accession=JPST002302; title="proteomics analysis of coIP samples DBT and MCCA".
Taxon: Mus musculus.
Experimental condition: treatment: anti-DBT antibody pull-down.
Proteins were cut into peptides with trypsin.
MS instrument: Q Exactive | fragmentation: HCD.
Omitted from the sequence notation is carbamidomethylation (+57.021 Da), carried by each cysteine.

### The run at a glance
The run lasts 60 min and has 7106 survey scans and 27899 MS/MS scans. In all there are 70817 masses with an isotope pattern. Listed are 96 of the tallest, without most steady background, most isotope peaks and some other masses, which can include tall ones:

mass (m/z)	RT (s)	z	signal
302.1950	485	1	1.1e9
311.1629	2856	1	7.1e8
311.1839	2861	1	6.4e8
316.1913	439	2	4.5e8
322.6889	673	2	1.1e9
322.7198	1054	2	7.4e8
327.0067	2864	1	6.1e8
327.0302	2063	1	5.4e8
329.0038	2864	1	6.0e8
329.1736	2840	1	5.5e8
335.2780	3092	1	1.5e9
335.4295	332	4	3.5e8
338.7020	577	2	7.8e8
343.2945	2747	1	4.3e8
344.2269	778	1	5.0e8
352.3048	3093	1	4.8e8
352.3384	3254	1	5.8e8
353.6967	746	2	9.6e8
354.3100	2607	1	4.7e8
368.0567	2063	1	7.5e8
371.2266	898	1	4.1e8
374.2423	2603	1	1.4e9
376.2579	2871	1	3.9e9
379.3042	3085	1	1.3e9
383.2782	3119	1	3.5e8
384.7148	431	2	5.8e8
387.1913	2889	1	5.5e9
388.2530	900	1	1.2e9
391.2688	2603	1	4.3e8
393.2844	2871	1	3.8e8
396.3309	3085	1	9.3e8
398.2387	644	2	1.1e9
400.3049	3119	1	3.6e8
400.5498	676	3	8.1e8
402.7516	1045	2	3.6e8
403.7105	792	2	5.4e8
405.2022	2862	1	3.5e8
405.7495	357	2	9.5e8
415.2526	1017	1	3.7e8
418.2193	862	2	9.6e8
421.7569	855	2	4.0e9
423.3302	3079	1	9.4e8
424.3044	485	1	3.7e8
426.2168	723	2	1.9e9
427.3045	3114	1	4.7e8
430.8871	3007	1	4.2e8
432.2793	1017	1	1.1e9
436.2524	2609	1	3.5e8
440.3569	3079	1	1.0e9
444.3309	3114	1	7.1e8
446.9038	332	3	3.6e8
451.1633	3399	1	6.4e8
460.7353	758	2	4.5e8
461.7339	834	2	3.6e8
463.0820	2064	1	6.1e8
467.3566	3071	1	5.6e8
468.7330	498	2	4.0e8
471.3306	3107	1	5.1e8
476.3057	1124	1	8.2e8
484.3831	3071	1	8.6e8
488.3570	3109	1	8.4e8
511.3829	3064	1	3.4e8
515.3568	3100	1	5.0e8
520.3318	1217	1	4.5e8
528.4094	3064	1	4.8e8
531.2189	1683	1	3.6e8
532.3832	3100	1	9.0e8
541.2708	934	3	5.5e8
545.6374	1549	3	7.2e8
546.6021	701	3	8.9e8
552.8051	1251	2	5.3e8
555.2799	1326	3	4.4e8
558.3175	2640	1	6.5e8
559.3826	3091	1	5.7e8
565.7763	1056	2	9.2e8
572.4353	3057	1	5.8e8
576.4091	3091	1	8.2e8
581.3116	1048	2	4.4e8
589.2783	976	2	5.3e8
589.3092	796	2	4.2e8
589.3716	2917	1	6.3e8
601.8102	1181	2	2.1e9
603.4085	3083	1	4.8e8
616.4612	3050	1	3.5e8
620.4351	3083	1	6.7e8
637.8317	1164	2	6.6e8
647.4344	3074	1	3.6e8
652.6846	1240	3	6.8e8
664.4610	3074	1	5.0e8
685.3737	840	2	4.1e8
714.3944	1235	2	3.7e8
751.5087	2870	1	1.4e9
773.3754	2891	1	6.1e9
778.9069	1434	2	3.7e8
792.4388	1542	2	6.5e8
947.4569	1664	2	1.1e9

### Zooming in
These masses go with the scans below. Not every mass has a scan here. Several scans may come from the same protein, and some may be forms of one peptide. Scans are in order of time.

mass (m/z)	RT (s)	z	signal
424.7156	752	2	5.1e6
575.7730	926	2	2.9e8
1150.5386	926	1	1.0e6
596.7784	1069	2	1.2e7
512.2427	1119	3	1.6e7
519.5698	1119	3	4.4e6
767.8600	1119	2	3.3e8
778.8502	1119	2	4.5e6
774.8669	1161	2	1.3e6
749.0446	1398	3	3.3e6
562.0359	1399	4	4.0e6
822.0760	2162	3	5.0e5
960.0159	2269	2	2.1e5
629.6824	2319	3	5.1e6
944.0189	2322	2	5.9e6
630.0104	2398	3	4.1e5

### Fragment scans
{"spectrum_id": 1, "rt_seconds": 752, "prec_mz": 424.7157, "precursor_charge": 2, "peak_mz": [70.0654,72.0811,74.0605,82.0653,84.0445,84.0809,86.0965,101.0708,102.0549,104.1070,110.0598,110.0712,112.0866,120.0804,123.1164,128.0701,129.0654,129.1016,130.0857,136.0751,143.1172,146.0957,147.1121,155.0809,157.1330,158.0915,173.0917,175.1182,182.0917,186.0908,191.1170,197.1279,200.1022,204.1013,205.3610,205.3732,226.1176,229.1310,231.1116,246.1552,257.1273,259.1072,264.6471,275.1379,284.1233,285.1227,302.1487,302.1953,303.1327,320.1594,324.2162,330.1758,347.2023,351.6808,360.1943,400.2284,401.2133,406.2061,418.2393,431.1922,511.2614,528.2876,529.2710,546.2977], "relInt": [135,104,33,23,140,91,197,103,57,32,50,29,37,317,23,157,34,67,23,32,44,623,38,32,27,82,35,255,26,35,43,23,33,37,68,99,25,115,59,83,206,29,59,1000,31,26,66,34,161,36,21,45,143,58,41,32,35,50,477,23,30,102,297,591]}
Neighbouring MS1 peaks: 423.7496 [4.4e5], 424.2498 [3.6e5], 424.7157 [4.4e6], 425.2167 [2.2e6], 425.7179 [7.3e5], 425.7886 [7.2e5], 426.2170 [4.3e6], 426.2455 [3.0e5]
Putative IDs:
1) [Delta:H(2)C(2)]-EFQATAR, 0.85
Source protein: Medium-chain specific acyl-CoA dehydrogenase, mitochondrial (Acadm, P45952)
Marked peaks:
275.1379 a2
546.2977 y5
418.2393 y4
120.0804 immonium F
529.2710 y5-NH3
175.1182 y1
303.1327 b2
128.0701 a1
347.2023 y3
84.0445 immonium E-H2O
229.1310 y2-NH3
101.0708 immonium Q
528.2876 y5-H2O
246.1552 y2
158.0915 y1-NH3
264.6471 y5-H2O²⁺
102.0549 immonium E
330.1758 y3-NH3
112.0866 immonium R-NH3
401.2133 y4-NH3
173.0917 internal AT
74.0605 immonium T
200.1022 internal QA
155.0809 internal AT-H2O
400.2284 y4-H2O
285.1227 b2-H2O
431.1922 b3

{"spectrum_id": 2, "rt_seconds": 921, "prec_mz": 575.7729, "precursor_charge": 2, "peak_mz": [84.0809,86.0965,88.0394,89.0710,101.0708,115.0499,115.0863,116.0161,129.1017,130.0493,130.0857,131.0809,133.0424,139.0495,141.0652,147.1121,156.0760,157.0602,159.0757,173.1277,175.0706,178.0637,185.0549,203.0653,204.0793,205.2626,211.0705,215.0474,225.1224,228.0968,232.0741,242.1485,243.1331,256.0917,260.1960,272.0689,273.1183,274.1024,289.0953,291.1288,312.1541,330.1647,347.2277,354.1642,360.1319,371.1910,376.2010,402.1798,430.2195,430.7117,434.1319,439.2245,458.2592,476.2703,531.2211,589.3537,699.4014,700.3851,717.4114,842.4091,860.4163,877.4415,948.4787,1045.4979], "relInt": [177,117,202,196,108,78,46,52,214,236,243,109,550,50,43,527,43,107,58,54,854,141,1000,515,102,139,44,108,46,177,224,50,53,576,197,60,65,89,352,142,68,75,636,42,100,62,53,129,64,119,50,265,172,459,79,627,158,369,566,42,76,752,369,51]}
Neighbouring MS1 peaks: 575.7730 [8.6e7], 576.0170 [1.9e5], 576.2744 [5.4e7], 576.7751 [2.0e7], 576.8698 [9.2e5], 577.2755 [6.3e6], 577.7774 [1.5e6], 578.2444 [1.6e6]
Putative IDs:
1) DSACQLESLK, 0.99
Source protein: Ribonuclease inhibitor (Rnh1, Q91VI7)
Marked peaks:
185.0549 b2-H2O
175.0706 a2
877.4415 y7
347.2277 y3
589.3537 y5
256.0917 b3-H2O
717.4114 y6
133.0424 immonium C(cam)
147.1121 y1
203.0653 b2
476.2703 y4
948.4787 y8
700.3851 y6-NH3
289.0953 internal CQ
439.2245 y7²⁺
130.0857 y1-NH3
232.0741 internal AC
129.1017 y1-H2O
88.0394 a1
260.1960 y2
84.0809 immonium K-NH3
458.2592 y4-H2O
699.4014 y6-H2O
402.1798 internal CQL
430.7117 y7-NH3²⁺
86.0965 immonium L/I
131.0809 internal SA-CO
101.0708 immonium Q
204.0793 internal AC-CO
360.1319 internal ACQ
274.1024 b3
531.2211 internal CQLE
860.4163 y7-NH3
330.1647 internal LES
312.1541 internal LES-H2O
430.2195 y7-H2O²⁺
371.1910 internal QLE
159.0757 internal SA
243.1331 internal LE
242.1485 internal QL
434.1319 b4
225.1224 internal LE-H2O
141.0652 internal SA-H2O

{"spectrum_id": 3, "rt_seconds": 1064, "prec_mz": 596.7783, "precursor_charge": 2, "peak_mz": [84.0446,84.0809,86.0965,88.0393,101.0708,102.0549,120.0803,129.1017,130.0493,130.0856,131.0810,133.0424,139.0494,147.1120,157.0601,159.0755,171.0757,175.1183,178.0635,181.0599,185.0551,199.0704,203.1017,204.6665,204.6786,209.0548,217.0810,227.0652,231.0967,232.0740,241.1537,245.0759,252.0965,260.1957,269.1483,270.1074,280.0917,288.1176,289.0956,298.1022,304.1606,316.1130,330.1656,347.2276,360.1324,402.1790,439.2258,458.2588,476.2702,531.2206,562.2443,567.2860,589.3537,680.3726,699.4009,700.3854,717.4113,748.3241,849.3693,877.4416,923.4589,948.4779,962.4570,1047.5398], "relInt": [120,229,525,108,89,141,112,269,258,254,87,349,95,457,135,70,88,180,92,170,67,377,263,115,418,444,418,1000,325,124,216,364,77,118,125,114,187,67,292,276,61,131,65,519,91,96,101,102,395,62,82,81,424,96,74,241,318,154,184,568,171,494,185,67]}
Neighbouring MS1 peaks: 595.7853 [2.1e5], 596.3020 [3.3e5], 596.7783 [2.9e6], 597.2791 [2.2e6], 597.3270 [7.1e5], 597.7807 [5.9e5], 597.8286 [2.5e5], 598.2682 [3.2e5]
Against scan 2, the neutral mass is about 42.01 Da heavier. Recurring here: scan 2's y2, y3, y4, y5, y6, y7, y7²⁺ and y8. Moved by the same mass: scan 2's b2 to 245.0759, b3 to 316.1130.
Putative IDs:
1) [Acetyl]-DSACQLESLK, 0.85
Source protein: Ribonuclease inhibitor (Rnh1, Q91VI7)
Marked peaks:
227.0652 b2-H2O
877.4416 y7
86.0965 immonium L/I
347.2276 y3
948.4779 y8
147.1120 y1
589.3537 y5
217.0810 a2
476.2702 y4
245.0759 b2
133.0424 immonium C(cam)
717.4113 y6
289.0956 internal CQ
298.1022 b3-H2O
129.1017 y1-H2O
130.0493 a1
130.0856 y1-NH3
700.3854 y6-NH3
84.0809 immonium K-NH3
102.0549 immonium E
316.1130 b3
232.0740 internal AC
84.0446 immonium E-H2O
260.1957 y2
88.0393 immonium D
458.2588 y4-H2O
439.2258 y7²⁺
402.1790 internal CQL
360.1324 internal ACQ
101.0708 immonium Q
131.0810 internal SA-CO
699.4009 y6-H2O
159.0755 internal SA
288.1176 a3
330.1656 internal LES
531.2206 internal CQLE

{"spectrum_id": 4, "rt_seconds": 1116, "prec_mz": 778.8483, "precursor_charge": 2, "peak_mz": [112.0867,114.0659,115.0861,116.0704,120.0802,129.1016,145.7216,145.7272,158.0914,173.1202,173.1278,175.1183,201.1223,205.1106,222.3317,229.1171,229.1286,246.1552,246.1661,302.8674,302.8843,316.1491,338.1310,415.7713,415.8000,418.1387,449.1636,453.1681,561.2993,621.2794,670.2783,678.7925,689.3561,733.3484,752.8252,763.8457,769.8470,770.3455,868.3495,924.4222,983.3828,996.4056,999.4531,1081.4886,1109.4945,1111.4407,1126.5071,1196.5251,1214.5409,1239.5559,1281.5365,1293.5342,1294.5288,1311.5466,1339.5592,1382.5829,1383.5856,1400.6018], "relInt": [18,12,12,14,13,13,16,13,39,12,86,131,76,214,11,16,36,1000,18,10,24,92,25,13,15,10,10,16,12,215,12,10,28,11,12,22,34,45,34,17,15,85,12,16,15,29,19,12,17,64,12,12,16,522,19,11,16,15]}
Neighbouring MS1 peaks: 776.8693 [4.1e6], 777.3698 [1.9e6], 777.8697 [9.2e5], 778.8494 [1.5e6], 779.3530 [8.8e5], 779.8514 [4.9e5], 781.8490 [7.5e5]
Putative IDs:
1) SLDIQCEQLSDAR, carrying a sodium ion in place of a proton (+21.982 Da) at an undetermined site, 0.90
Source protein: Ribonuclease inhibitor (Rnh1, Q91VI7)
Marked peaks:
246.1552 y2
1311.5466 b11
621.2794 y10²⁺
175.1183 y1
316.1491 b3
173.1278 a2
996.4056 b8
201.1223 b2
770.3455 precursor-H2O²⁺+i
158.0914 y1-NH3
229.1286 y2-NH3
769.8470 precursor-H2O²⁺
868.3495 b7
1111.4407 y9-NH3
689.3561 y6
1339.5592 y11-NH3
112.0867 immonium R-NH3
1383.5856 b12+i
229.1171 internal LD
1294.5288 b11-NH3
1081.4886 a9
1109.4945 b9
983.3828 y8-NH3
1293.5342 b11-H2O
670.2783 y11-NH3²⁺
561.2993 y5
1196.5251 b10
1382.5829 b12
678.7925 y11²⁺

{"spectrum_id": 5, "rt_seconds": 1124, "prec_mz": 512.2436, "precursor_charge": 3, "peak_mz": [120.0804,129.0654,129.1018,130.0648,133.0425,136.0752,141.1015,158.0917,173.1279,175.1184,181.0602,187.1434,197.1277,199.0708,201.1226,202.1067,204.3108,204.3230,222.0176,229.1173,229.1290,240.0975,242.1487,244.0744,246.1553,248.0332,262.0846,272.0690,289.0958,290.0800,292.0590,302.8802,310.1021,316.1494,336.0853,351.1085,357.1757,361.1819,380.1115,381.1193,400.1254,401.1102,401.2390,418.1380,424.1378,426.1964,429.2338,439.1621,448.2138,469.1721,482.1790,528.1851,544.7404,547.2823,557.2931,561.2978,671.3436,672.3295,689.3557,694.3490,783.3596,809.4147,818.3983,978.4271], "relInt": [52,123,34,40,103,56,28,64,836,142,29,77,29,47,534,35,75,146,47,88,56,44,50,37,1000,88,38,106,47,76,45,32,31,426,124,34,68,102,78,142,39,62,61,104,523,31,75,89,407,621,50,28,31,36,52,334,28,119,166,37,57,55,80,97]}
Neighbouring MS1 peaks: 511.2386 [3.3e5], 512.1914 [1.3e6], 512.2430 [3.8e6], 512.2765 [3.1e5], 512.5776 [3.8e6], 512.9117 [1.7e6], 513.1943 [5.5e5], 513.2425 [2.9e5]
Relative to scan 4, this peptide measures about 21.97 Da lighter. Shared peaks include scan 4's b2, b3, y1, y2, y5 and y6.
Putative IDs:
1) SLDIQCEQLSDAR, 0.99
Source protein: Ribonuclease inhibitor (Rnh1, Q91VI7)
Marked peaks:
246.1553 y2
173.1279 a2
201.1226 b2
316.1494 b3
448.2138 y4
561.2978 y5
689.3557 y6
175.1184 y1
672.3295 y6-NH3
272.0690 internal CE-H2O
418.1380 internal QCE
133.0425 immonium C(cam)
361.1819 y3
978.4271 y8
229.1173 internal LD
818.3983 y7
290.0800 internal CE
429.2338 b4
357.1757 internal DIQ
158.0917 y1-NH3
401.2390 a4
229.1290 y2-NH3
557.2931 b5
242.1487 internal IQ
289.0958 internal QC
400.1254 internal QCE-H2O
262.0846 internal CE-CO
544.7404 y9-H2O²⁺
671.3436 y6-H2O

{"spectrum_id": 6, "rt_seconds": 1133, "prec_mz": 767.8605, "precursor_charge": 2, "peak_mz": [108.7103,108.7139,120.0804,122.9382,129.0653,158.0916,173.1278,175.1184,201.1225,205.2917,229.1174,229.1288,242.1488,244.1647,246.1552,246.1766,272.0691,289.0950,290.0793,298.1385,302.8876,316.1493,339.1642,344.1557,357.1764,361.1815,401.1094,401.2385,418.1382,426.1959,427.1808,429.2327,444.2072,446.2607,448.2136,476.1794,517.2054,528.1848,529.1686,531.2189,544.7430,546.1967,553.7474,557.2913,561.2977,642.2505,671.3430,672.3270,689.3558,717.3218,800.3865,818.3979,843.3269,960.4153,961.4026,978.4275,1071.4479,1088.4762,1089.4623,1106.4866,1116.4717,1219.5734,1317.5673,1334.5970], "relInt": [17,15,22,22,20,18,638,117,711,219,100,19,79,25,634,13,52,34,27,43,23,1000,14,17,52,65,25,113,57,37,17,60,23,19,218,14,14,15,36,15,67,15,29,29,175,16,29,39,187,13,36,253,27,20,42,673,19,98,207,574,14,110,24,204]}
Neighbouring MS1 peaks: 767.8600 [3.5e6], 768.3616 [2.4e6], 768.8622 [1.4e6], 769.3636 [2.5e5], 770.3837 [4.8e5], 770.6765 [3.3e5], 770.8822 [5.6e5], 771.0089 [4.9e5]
The same neutral mass as scan 5, at another charge and at about the same time. The peaks in common include that scan's y1, y2, y3, y4, y5, y6, y7 and y8.
Putative IDs:
1) SLDIQCEQLSDAR, 0.99
Source protein: Ribonuclease inhibitor (Rnh1, Q91VI7)
Marked peaks:
316.1493 b3
201.1225 b2
978.4275 y8
173.1278 a2
246.1552 y2
1106.4866 y9
818.3979 y7
448.2136 y4
1089.4623 y9-NH3
1334.5970 y11
689.3558 y6
561.2977 y5
175.1184 y1
401.2385 a4
1219.5734 y10
229.1174 internal LD
1088.4762 y9-H2O
242.1488 internal IQ
544.7430 y9-H2O²⁺
361.1815 y3
429.2327 b4
418.1382 internal QCE
272.0691 internal CE-H2O
357.1764 internal DIQ
298.1385 b3-H2O
961.4026 y8-NH3
672.3270 y6-NH3
800.3865 y7-H2O
289.0950 internal QC
557.2913 b5
553.7474 y9²⁺
671.3430 y6-H2O
290.0793 internal CE
1317.5673 y11-NH3
444.2072 internal QLSD
960.4153 y8-H2O
229.1288 y2-NH3
158.0916 y1-NH3
344.1557 y3-NH3
531.2189 internal IQCE
546.1967 internal QCEQ
517.2054 internal DIQC
717.3218 b6

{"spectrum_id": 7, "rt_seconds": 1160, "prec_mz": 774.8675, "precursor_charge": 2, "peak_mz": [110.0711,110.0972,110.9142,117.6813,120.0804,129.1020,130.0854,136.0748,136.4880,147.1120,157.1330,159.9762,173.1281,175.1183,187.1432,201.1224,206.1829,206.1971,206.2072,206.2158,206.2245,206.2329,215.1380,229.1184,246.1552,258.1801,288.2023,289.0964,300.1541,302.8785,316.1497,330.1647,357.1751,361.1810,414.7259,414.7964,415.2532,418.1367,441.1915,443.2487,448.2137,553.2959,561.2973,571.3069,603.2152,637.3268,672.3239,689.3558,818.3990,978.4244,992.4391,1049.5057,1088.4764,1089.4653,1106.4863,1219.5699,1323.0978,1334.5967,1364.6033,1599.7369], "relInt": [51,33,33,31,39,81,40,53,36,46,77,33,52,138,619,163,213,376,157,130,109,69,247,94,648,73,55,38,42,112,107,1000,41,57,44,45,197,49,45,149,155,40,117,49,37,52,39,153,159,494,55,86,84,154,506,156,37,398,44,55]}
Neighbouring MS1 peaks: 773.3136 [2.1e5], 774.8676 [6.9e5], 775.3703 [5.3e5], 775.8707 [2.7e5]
Putative IDs: none found

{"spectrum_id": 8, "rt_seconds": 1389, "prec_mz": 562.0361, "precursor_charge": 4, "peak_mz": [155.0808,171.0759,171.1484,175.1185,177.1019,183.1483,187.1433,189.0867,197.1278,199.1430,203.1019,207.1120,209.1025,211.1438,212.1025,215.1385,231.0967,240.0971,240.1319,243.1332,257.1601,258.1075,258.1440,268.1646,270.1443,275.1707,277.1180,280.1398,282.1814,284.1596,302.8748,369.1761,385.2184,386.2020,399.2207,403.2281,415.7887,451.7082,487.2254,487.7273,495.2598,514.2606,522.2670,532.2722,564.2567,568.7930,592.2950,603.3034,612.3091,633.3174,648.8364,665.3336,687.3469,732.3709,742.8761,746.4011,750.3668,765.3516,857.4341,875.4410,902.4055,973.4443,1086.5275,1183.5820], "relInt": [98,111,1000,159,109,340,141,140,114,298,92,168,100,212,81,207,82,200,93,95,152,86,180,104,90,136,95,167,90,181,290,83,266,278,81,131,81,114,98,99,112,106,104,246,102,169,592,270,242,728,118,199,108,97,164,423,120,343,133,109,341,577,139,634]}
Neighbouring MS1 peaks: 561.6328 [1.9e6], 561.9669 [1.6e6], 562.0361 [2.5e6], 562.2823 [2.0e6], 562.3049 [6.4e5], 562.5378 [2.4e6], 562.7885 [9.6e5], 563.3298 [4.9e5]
Putative IDs:
1) AAHKQEPGLGFSFELTEQQK, 0.99
Source protein: Medium-chain specific acyl-CoA dehydrogenase, mitochondrial (Acadm, P45952)
Marked peaks:
633.3174 y5
746.4011 y6
386.2020 y3-NH3
603.3034 b12-H2O²⁺
385.2184 y3-H2O
532.2722 y4
612.3091 b12²⁺
665.3336 b6
258.1440 y2-NH3
568.7930 b11²⁺
280.1398 b3
257.1601 y2-H2O
275.1707 y2
857.4341 b16²⁺
403.2281 y3
750.3668 b14²⁺
495.2598 b10²⁺
875.4410 y7
514.2606 y4-H2O
268.1646 internal PGL

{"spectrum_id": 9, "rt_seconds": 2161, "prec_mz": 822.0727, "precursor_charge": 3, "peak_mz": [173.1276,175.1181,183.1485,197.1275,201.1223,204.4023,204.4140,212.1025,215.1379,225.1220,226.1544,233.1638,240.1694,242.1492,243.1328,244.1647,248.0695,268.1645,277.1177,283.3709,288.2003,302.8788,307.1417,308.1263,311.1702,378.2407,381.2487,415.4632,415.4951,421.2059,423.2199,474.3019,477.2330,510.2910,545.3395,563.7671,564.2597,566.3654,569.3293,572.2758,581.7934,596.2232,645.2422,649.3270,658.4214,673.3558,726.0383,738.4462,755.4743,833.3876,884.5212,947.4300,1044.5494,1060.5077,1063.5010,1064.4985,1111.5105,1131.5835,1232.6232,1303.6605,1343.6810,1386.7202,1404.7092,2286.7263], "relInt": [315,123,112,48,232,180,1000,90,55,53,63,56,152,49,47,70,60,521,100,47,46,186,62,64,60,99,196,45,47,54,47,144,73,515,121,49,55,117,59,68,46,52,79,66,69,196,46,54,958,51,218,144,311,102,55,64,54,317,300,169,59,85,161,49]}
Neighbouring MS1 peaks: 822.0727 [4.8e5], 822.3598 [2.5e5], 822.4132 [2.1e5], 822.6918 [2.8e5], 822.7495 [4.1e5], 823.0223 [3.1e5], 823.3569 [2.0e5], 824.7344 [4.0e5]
Putative IDs:
1) [Delta:H(2)C(2)]-LQLEYCNLTATSCEPLASVLR, 0.90
Source protein: Ribonuclease inhibitor (Rnh1, Q91VI7)
Marked peaks:
755.4743 y7
268.1645 b2
510.2910 b4
1131.5835 y10
1044.5494 y9
1232.6232 y11
884.5212 y8
381.2487 b3
673.3558 b5
1303.6605 y12
1404.7092 y13
240.1694 a2
474.3019 y4
947.4300 b7
175.1181 y1
545.3395 y5
1060.5077 b8
378.2407 y7²⁺
658.4214 y6
248.0695 internal SC
215.1379 internal LT
738.4462 y7-NH3
225.1220 internal LE-H2O
833.3876 b6
242.1492 internal QL
197.1275 internal LT-H2O
243.1328 internal LE
288.2003 y2

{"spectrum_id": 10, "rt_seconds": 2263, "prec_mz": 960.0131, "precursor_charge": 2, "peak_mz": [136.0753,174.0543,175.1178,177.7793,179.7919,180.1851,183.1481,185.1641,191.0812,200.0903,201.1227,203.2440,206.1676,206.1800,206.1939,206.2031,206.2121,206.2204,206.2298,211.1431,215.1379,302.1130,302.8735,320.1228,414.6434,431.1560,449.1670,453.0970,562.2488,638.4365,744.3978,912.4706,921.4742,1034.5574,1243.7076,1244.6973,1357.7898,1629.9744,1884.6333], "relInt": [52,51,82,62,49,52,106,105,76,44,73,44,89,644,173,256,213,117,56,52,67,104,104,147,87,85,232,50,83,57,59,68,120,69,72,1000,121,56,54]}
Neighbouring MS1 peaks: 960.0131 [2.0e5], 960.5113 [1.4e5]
Putative IDs:
1) W[Dioxidation]TELLPLIQQYEVVR, 0.90
Source protein: Ribonuclease inhibitor (Rnh1, Q91VI7)
Marked peaks:
1244.6973 y10
449.1670 b3
320.1228 b2
1357.7898 y11
921.4742 y7
183.1481 internal LP-CO
302.1130 b2-H2O
431.1560 b3-H2O
562.2488 b4
175.1178 y1
191.0812 a1
1034.5574 y8
136.0753 immonium Y
211.1431 internal LP

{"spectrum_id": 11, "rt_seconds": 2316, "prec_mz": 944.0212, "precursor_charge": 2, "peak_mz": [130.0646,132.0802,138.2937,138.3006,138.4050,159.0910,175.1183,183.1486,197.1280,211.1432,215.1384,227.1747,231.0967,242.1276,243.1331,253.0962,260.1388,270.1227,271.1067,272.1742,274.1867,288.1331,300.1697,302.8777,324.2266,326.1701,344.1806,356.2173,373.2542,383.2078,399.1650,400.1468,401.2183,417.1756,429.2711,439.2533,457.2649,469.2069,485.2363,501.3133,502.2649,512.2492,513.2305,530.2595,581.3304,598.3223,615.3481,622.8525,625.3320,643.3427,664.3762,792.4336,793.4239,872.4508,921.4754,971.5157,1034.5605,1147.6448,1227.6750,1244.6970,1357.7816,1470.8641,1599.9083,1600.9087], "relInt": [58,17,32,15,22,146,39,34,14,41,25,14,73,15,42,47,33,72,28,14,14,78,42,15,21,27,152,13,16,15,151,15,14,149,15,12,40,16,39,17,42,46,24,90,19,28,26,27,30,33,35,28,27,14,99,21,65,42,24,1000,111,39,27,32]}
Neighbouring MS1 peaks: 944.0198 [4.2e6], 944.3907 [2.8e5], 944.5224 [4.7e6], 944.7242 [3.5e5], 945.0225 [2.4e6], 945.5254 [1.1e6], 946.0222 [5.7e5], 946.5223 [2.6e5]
Compared with scan 10, the neutral mass is about 31.98 Da lighter. Recurring here: scan 10's y1, y7, y8, y10 and y11. Moved by the same mass: that scan's b2 to 288.1331, b3 to 417.1756, b4 to 530.2595.
Putative IDs:
1) WTELLPLIQQYEVVR, 0.99
Source protein: Ribonuclease inhibitor (Rnh1, Q91VI7)
Marked peaks:
1244.6970 y10
344.1806 internal TEL
399.1650 b3-H2O
417.1756 b3
159.0910 immonium W
1357.7816 y11
921.4754 y7
530.2595 b4
288.1331 b2
231.0967 internal TE
270.1227 b2-H2O
1034.5605 y8
512.2492 b4-H2O
502.2649 a4
1147.6448 y9
243.1331 internal EL
211.1432 internal LP
457.2649 internal TELL
175.1183 y1
1470.8641 y12
183.1486 internal LP-CO
643.3427 b5
260.1388 a2
1600.9087 y13+i
625.3320 b5-H2O
793.4239 y6
622.8525 y10²⁺
326.1701 internal TEL-H2O
1599.9083 y13
615.3481 a5
215.1384 internal EL-CO
1227.6750 y10-NH3
324.2266 internal LLP
373.2542 y3
274.1867 y2
227.1747 internal LL
356.2173 internal ELL

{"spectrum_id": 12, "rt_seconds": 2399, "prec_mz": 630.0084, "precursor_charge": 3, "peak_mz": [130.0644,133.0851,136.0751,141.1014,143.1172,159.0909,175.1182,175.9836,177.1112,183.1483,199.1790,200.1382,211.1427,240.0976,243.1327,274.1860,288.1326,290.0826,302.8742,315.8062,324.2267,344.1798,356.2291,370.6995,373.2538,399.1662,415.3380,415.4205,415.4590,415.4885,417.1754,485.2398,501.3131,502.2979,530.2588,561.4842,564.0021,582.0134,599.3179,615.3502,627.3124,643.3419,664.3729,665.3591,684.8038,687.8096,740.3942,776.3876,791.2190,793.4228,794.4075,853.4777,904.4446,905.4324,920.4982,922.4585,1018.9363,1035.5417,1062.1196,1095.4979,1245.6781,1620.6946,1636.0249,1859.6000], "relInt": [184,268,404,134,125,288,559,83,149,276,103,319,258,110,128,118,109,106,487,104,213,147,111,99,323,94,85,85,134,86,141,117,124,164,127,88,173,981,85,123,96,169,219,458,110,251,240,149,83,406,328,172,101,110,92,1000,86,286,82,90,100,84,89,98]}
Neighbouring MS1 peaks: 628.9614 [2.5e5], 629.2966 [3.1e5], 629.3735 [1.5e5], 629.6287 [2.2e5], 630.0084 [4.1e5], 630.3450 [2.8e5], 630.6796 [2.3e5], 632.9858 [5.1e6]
Against scan 11, the neutral mass is about 0.98 Da heavier. Shared peaks include scan 11's b2, b3, b4, b5, y1, y2, y3 and y6. Moved by the same mass: that scan's y7 to 922.4585, y8 to 1035.5417, y10 to 1245.6781.
Putative IDs:
1) WTELLPLIQ[Deamidated]QYEVVR, 0.65
2) WTELLPLIQQ[Deamidated]YEVVR, 0.30
The site of the modification is ambiguous.
Source protein: Ribonuclease inhibitor (Rnh1, Q91VI7)
Marked peaks for the leading candidate:
922.4585 y7
175.1182 y1
665.3591 y5
793.4228 y6
136.0751 immonium Y
373.2538 y3
159.0909 immonium W
1035.5417 y8
183.1483 internal LP-CO
211.1427 internal LP
740.3942 b6
324.2267 internal LLP
853.4777 b7
643.3419 b5
502.2979 y4
776.3876 y6-NH3
344.1798 internal TEL
417.1754 b3
243.1327 internal EL
530.2588 b4
615.3502 a5
274.1860 y2
356.2291 y3-NH3
905.4324 y7-NH3
288.1326 b2
904.4446 y7-H2O
1245.6781 y10
399.1662 b3-H2O

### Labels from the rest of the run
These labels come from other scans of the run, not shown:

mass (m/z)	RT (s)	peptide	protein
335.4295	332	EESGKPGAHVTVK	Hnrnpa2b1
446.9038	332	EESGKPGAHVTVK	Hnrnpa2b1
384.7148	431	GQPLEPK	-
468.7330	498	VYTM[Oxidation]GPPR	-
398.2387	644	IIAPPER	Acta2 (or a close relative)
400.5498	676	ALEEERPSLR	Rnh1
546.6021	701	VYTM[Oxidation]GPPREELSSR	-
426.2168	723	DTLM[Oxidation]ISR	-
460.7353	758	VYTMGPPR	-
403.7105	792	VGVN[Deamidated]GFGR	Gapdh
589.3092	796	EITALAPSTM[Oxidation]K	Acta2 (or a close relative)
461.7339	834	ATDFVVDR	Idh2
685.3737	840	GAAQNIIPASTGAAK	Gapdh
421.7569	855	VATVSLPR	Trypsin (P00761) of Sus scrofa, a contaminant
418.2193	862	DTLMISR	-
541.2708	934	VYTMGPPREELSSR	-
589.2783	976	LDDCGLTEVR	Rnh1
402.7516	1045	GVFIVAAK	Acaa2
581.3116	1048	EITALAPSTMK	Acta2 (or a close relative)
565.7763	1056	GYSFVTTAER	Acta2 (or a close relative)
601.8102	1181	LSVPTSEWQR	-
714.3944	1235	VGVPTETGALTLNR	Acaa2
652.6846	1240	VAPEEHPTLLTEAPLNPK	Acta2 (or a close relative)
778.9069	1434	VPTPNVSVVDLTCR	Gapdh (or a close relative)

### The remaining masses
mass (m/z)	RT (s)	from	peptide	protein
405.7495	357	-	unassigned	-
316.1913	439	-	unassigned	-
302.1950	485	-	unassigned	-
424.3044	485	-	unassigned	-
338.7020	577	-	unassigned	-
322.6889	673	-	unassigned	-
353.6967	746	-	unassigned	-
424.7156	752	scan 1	[Delta:H(2)C(2)]-EFQATAR	Acadm
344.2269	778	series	likely a PEG-type polymer or detergent, one of a series 44.026 Da apart in neutral mass	-
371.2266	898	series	likely a PEG-type polymer or detergent, one of a series 44.026 Da apart in neutral mass	-
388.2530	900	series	likely a PEG-type polymer or detergent, one of a series 44.026 Da apart in neutral mass	-
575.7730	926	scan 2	DSACQLESLK	Rnh1
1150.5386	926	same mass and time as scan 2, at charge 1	DSACQLESLK	Rnh1
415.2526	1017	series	likely a PEG-type polymer or detergent, one of a series 44.026 Da apart in neutral mass	-
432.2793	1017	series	likely a PEG-type polymer or detergent, one of a series 44.026 Da apart in neutral mass	-
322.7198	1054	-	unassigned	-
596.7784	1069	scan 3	[Acetyl]-DSACQLESLK	Rnh1
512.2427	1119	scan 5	SLDIQCEQLSDAR	Rnh1
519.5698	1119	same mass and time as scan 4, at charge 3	SLDIQCEQLSDAR with a sodium ion in place of a proton (+21.982 Da) (unlocalised)	Rnh1
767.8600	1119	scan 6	SLDIQCEQLSDAR	Rnh1
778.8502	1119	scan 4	SLDIQCEQLSDAR with a sodium ion in place of a proton (+21.982 Da) (unlocalised)	Rnh1
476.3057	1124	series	likely a PEG-type polymer or detergent, one of a series 44.026 Da apart in neutral mass	-
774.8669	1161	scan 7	unassigned	-
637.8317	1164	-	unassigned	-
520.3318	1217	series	likely a PEG-type polymer or detergent, one of a series 44.026 Da apart in neutral mass	-
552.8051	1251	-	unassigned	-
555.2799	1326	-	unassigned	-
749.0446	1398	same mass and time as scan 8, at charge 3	AAHKQEPGLGFSFELTEQQK	Acadm
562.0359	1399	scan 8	AAHKQEPGLGFSFELTEQQK	Acadm
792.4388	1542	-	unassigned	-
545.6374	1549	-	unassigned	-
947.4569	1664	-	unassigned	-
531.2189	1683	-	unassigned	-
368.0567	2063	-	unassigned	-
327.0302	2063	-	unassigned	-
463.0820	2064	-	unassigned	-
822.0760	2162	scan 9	[Delta:H(2)C(2)]-LQLEYCNLTATSCEPLASVLR	Rnh1
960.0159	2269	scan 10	W[Dioxidation]TELLPLIQQYEVVR	Rnh1
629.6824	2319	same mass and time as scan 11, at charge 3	WTELLPLIQQYEVVR	Rnh1
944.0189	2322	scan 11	WTELLPLIQQYEVVR	Rnh1
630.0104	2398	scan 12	WTELLPLIQ[Deamidated]QYEVVR (site uncertain)	Rnh1
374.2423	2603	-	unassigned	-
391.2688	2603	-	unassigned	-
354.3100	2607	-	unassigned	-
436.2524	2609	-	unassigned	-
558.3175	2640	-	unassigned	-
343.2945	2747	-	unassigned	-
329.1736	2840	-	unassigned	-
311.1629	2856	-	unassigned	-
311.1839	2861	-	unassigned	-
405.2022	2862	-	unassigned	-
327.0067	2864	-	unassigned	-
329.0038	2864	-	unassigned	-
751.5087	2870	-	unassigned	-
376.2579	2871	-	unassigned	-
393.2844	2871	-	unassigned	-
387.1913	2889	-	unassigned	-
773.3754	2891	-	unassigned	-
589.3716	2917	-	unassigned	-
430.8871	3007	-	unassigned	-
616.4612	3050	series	likely a PEG-type polymer or detergent, one of a series 44.026 Da apart in neutral mass	-
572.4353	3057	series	likely a PEG-type polymer or detergent, one of a series 44.026 Da apart in neutral mass	-
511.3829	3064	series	likely a PEG-type polymer or detergent, one of a series 44.026 Da apart in neutral mass	-
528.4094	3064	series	likely a PEG-type polymer or detergent, one of a series 44.026 Da apart in neutral mass	-
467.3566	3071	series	likely a PEG-type polymer or detergent, one of a series 44.026 Da apart in neutral mass	-
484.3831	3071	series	likely a PEG-type polymer or detergent, one of a series 44.026 Da apart in neutral mass	-
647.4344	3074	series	likely a PEG-type polymer or detergent, one of a series 44.026 Da apart in neutral mass	-
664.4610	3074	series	likely a PEG-type polymer or detergent, one of a series 44.026 Da apart in neutral mass	-
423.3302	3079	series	likely a PEG-type polymer or detergent, one of a series 44.026 Da apart in neutral mass	-
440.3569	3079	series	likely a PEG-type polymer or detergent, one of a series 44.026 Da apart in neutral mass	-
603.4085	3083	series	likely a PEG-type polymer or detergent, one of a series 44.026 Da apart in neutral mass	-
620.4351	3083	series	likely a PEG-type polymer or detergent, one of a series 44.026 Da apart in neutral mass	-
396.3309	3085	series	likely a PEG-type polymer or detergent, one of a series 44.026 Da apart in neutral mass	-
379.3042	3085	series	likely a PEG-type polymer or detergent, one of a series 44.026 Da apart in neutral mass	-
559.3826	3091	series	likely a PEG-type polymer or detergent, one of a series 44.026 Da apart in neutral mass	-
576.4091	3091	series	likely a PEG-type polymer or detergent, one of a series 44.026 Da apart in neutral mass	-
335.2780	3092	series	likely a PEG-type polymer or detergent, one of a series 44.026 Da apart in neutral mass	-
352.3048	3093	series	likely a PEG-type polymer or detergent, one of a series 44.026 Da apart in neutral mass	-
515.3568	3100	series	likely a PEG-type polymer or detergent, one of a series 44.026 Da apart in neutral mass	-
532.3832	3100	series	likely a PEG-type polymer or detergent, one of a series 44.026 Da apart in neutral mass	-
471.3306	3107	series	likely a PEG-type polymer or detergent, one of a series 44.026 Da apart in neutral mass	-
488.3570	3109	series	likely a PEG-type polymer or detergent, one of a series 44.026 Da apart in neutral mass	-
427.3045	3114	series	likely a PEG-type polymer or detergent, one of a series 44.026 Da apart in neutral mass	-
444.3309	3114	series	likely a PEG-type polymer or detergent, one of a series 44.026 Da apart in neutral mass	-
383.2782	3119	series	likely a PEG-type polymer or detergent, one of a series 44.026 Da apart in neutral mass	-
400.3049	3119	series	likely a PEG-type polymer or detergent, one of a series 44.026 Da apart in neutral mass	-
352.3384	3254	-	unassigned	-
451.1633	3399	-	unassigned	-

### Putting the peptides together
- Scans 1 and 8: 2 peptides of Medium-chain specific acyl-CoA dehydrogenase, mitochondrial (Acadm, P45952). These scans cover residues 27-53 of its 421 residues.
- Scans 2, 3, 4, 5, 6, 9, 10, 11 and 12: 4 peptides of Ribonuclease inhibitor (Rnh1, Q91VI7). These scans cover residues 2-29, 142-162 and 191-200 of its 456 residues.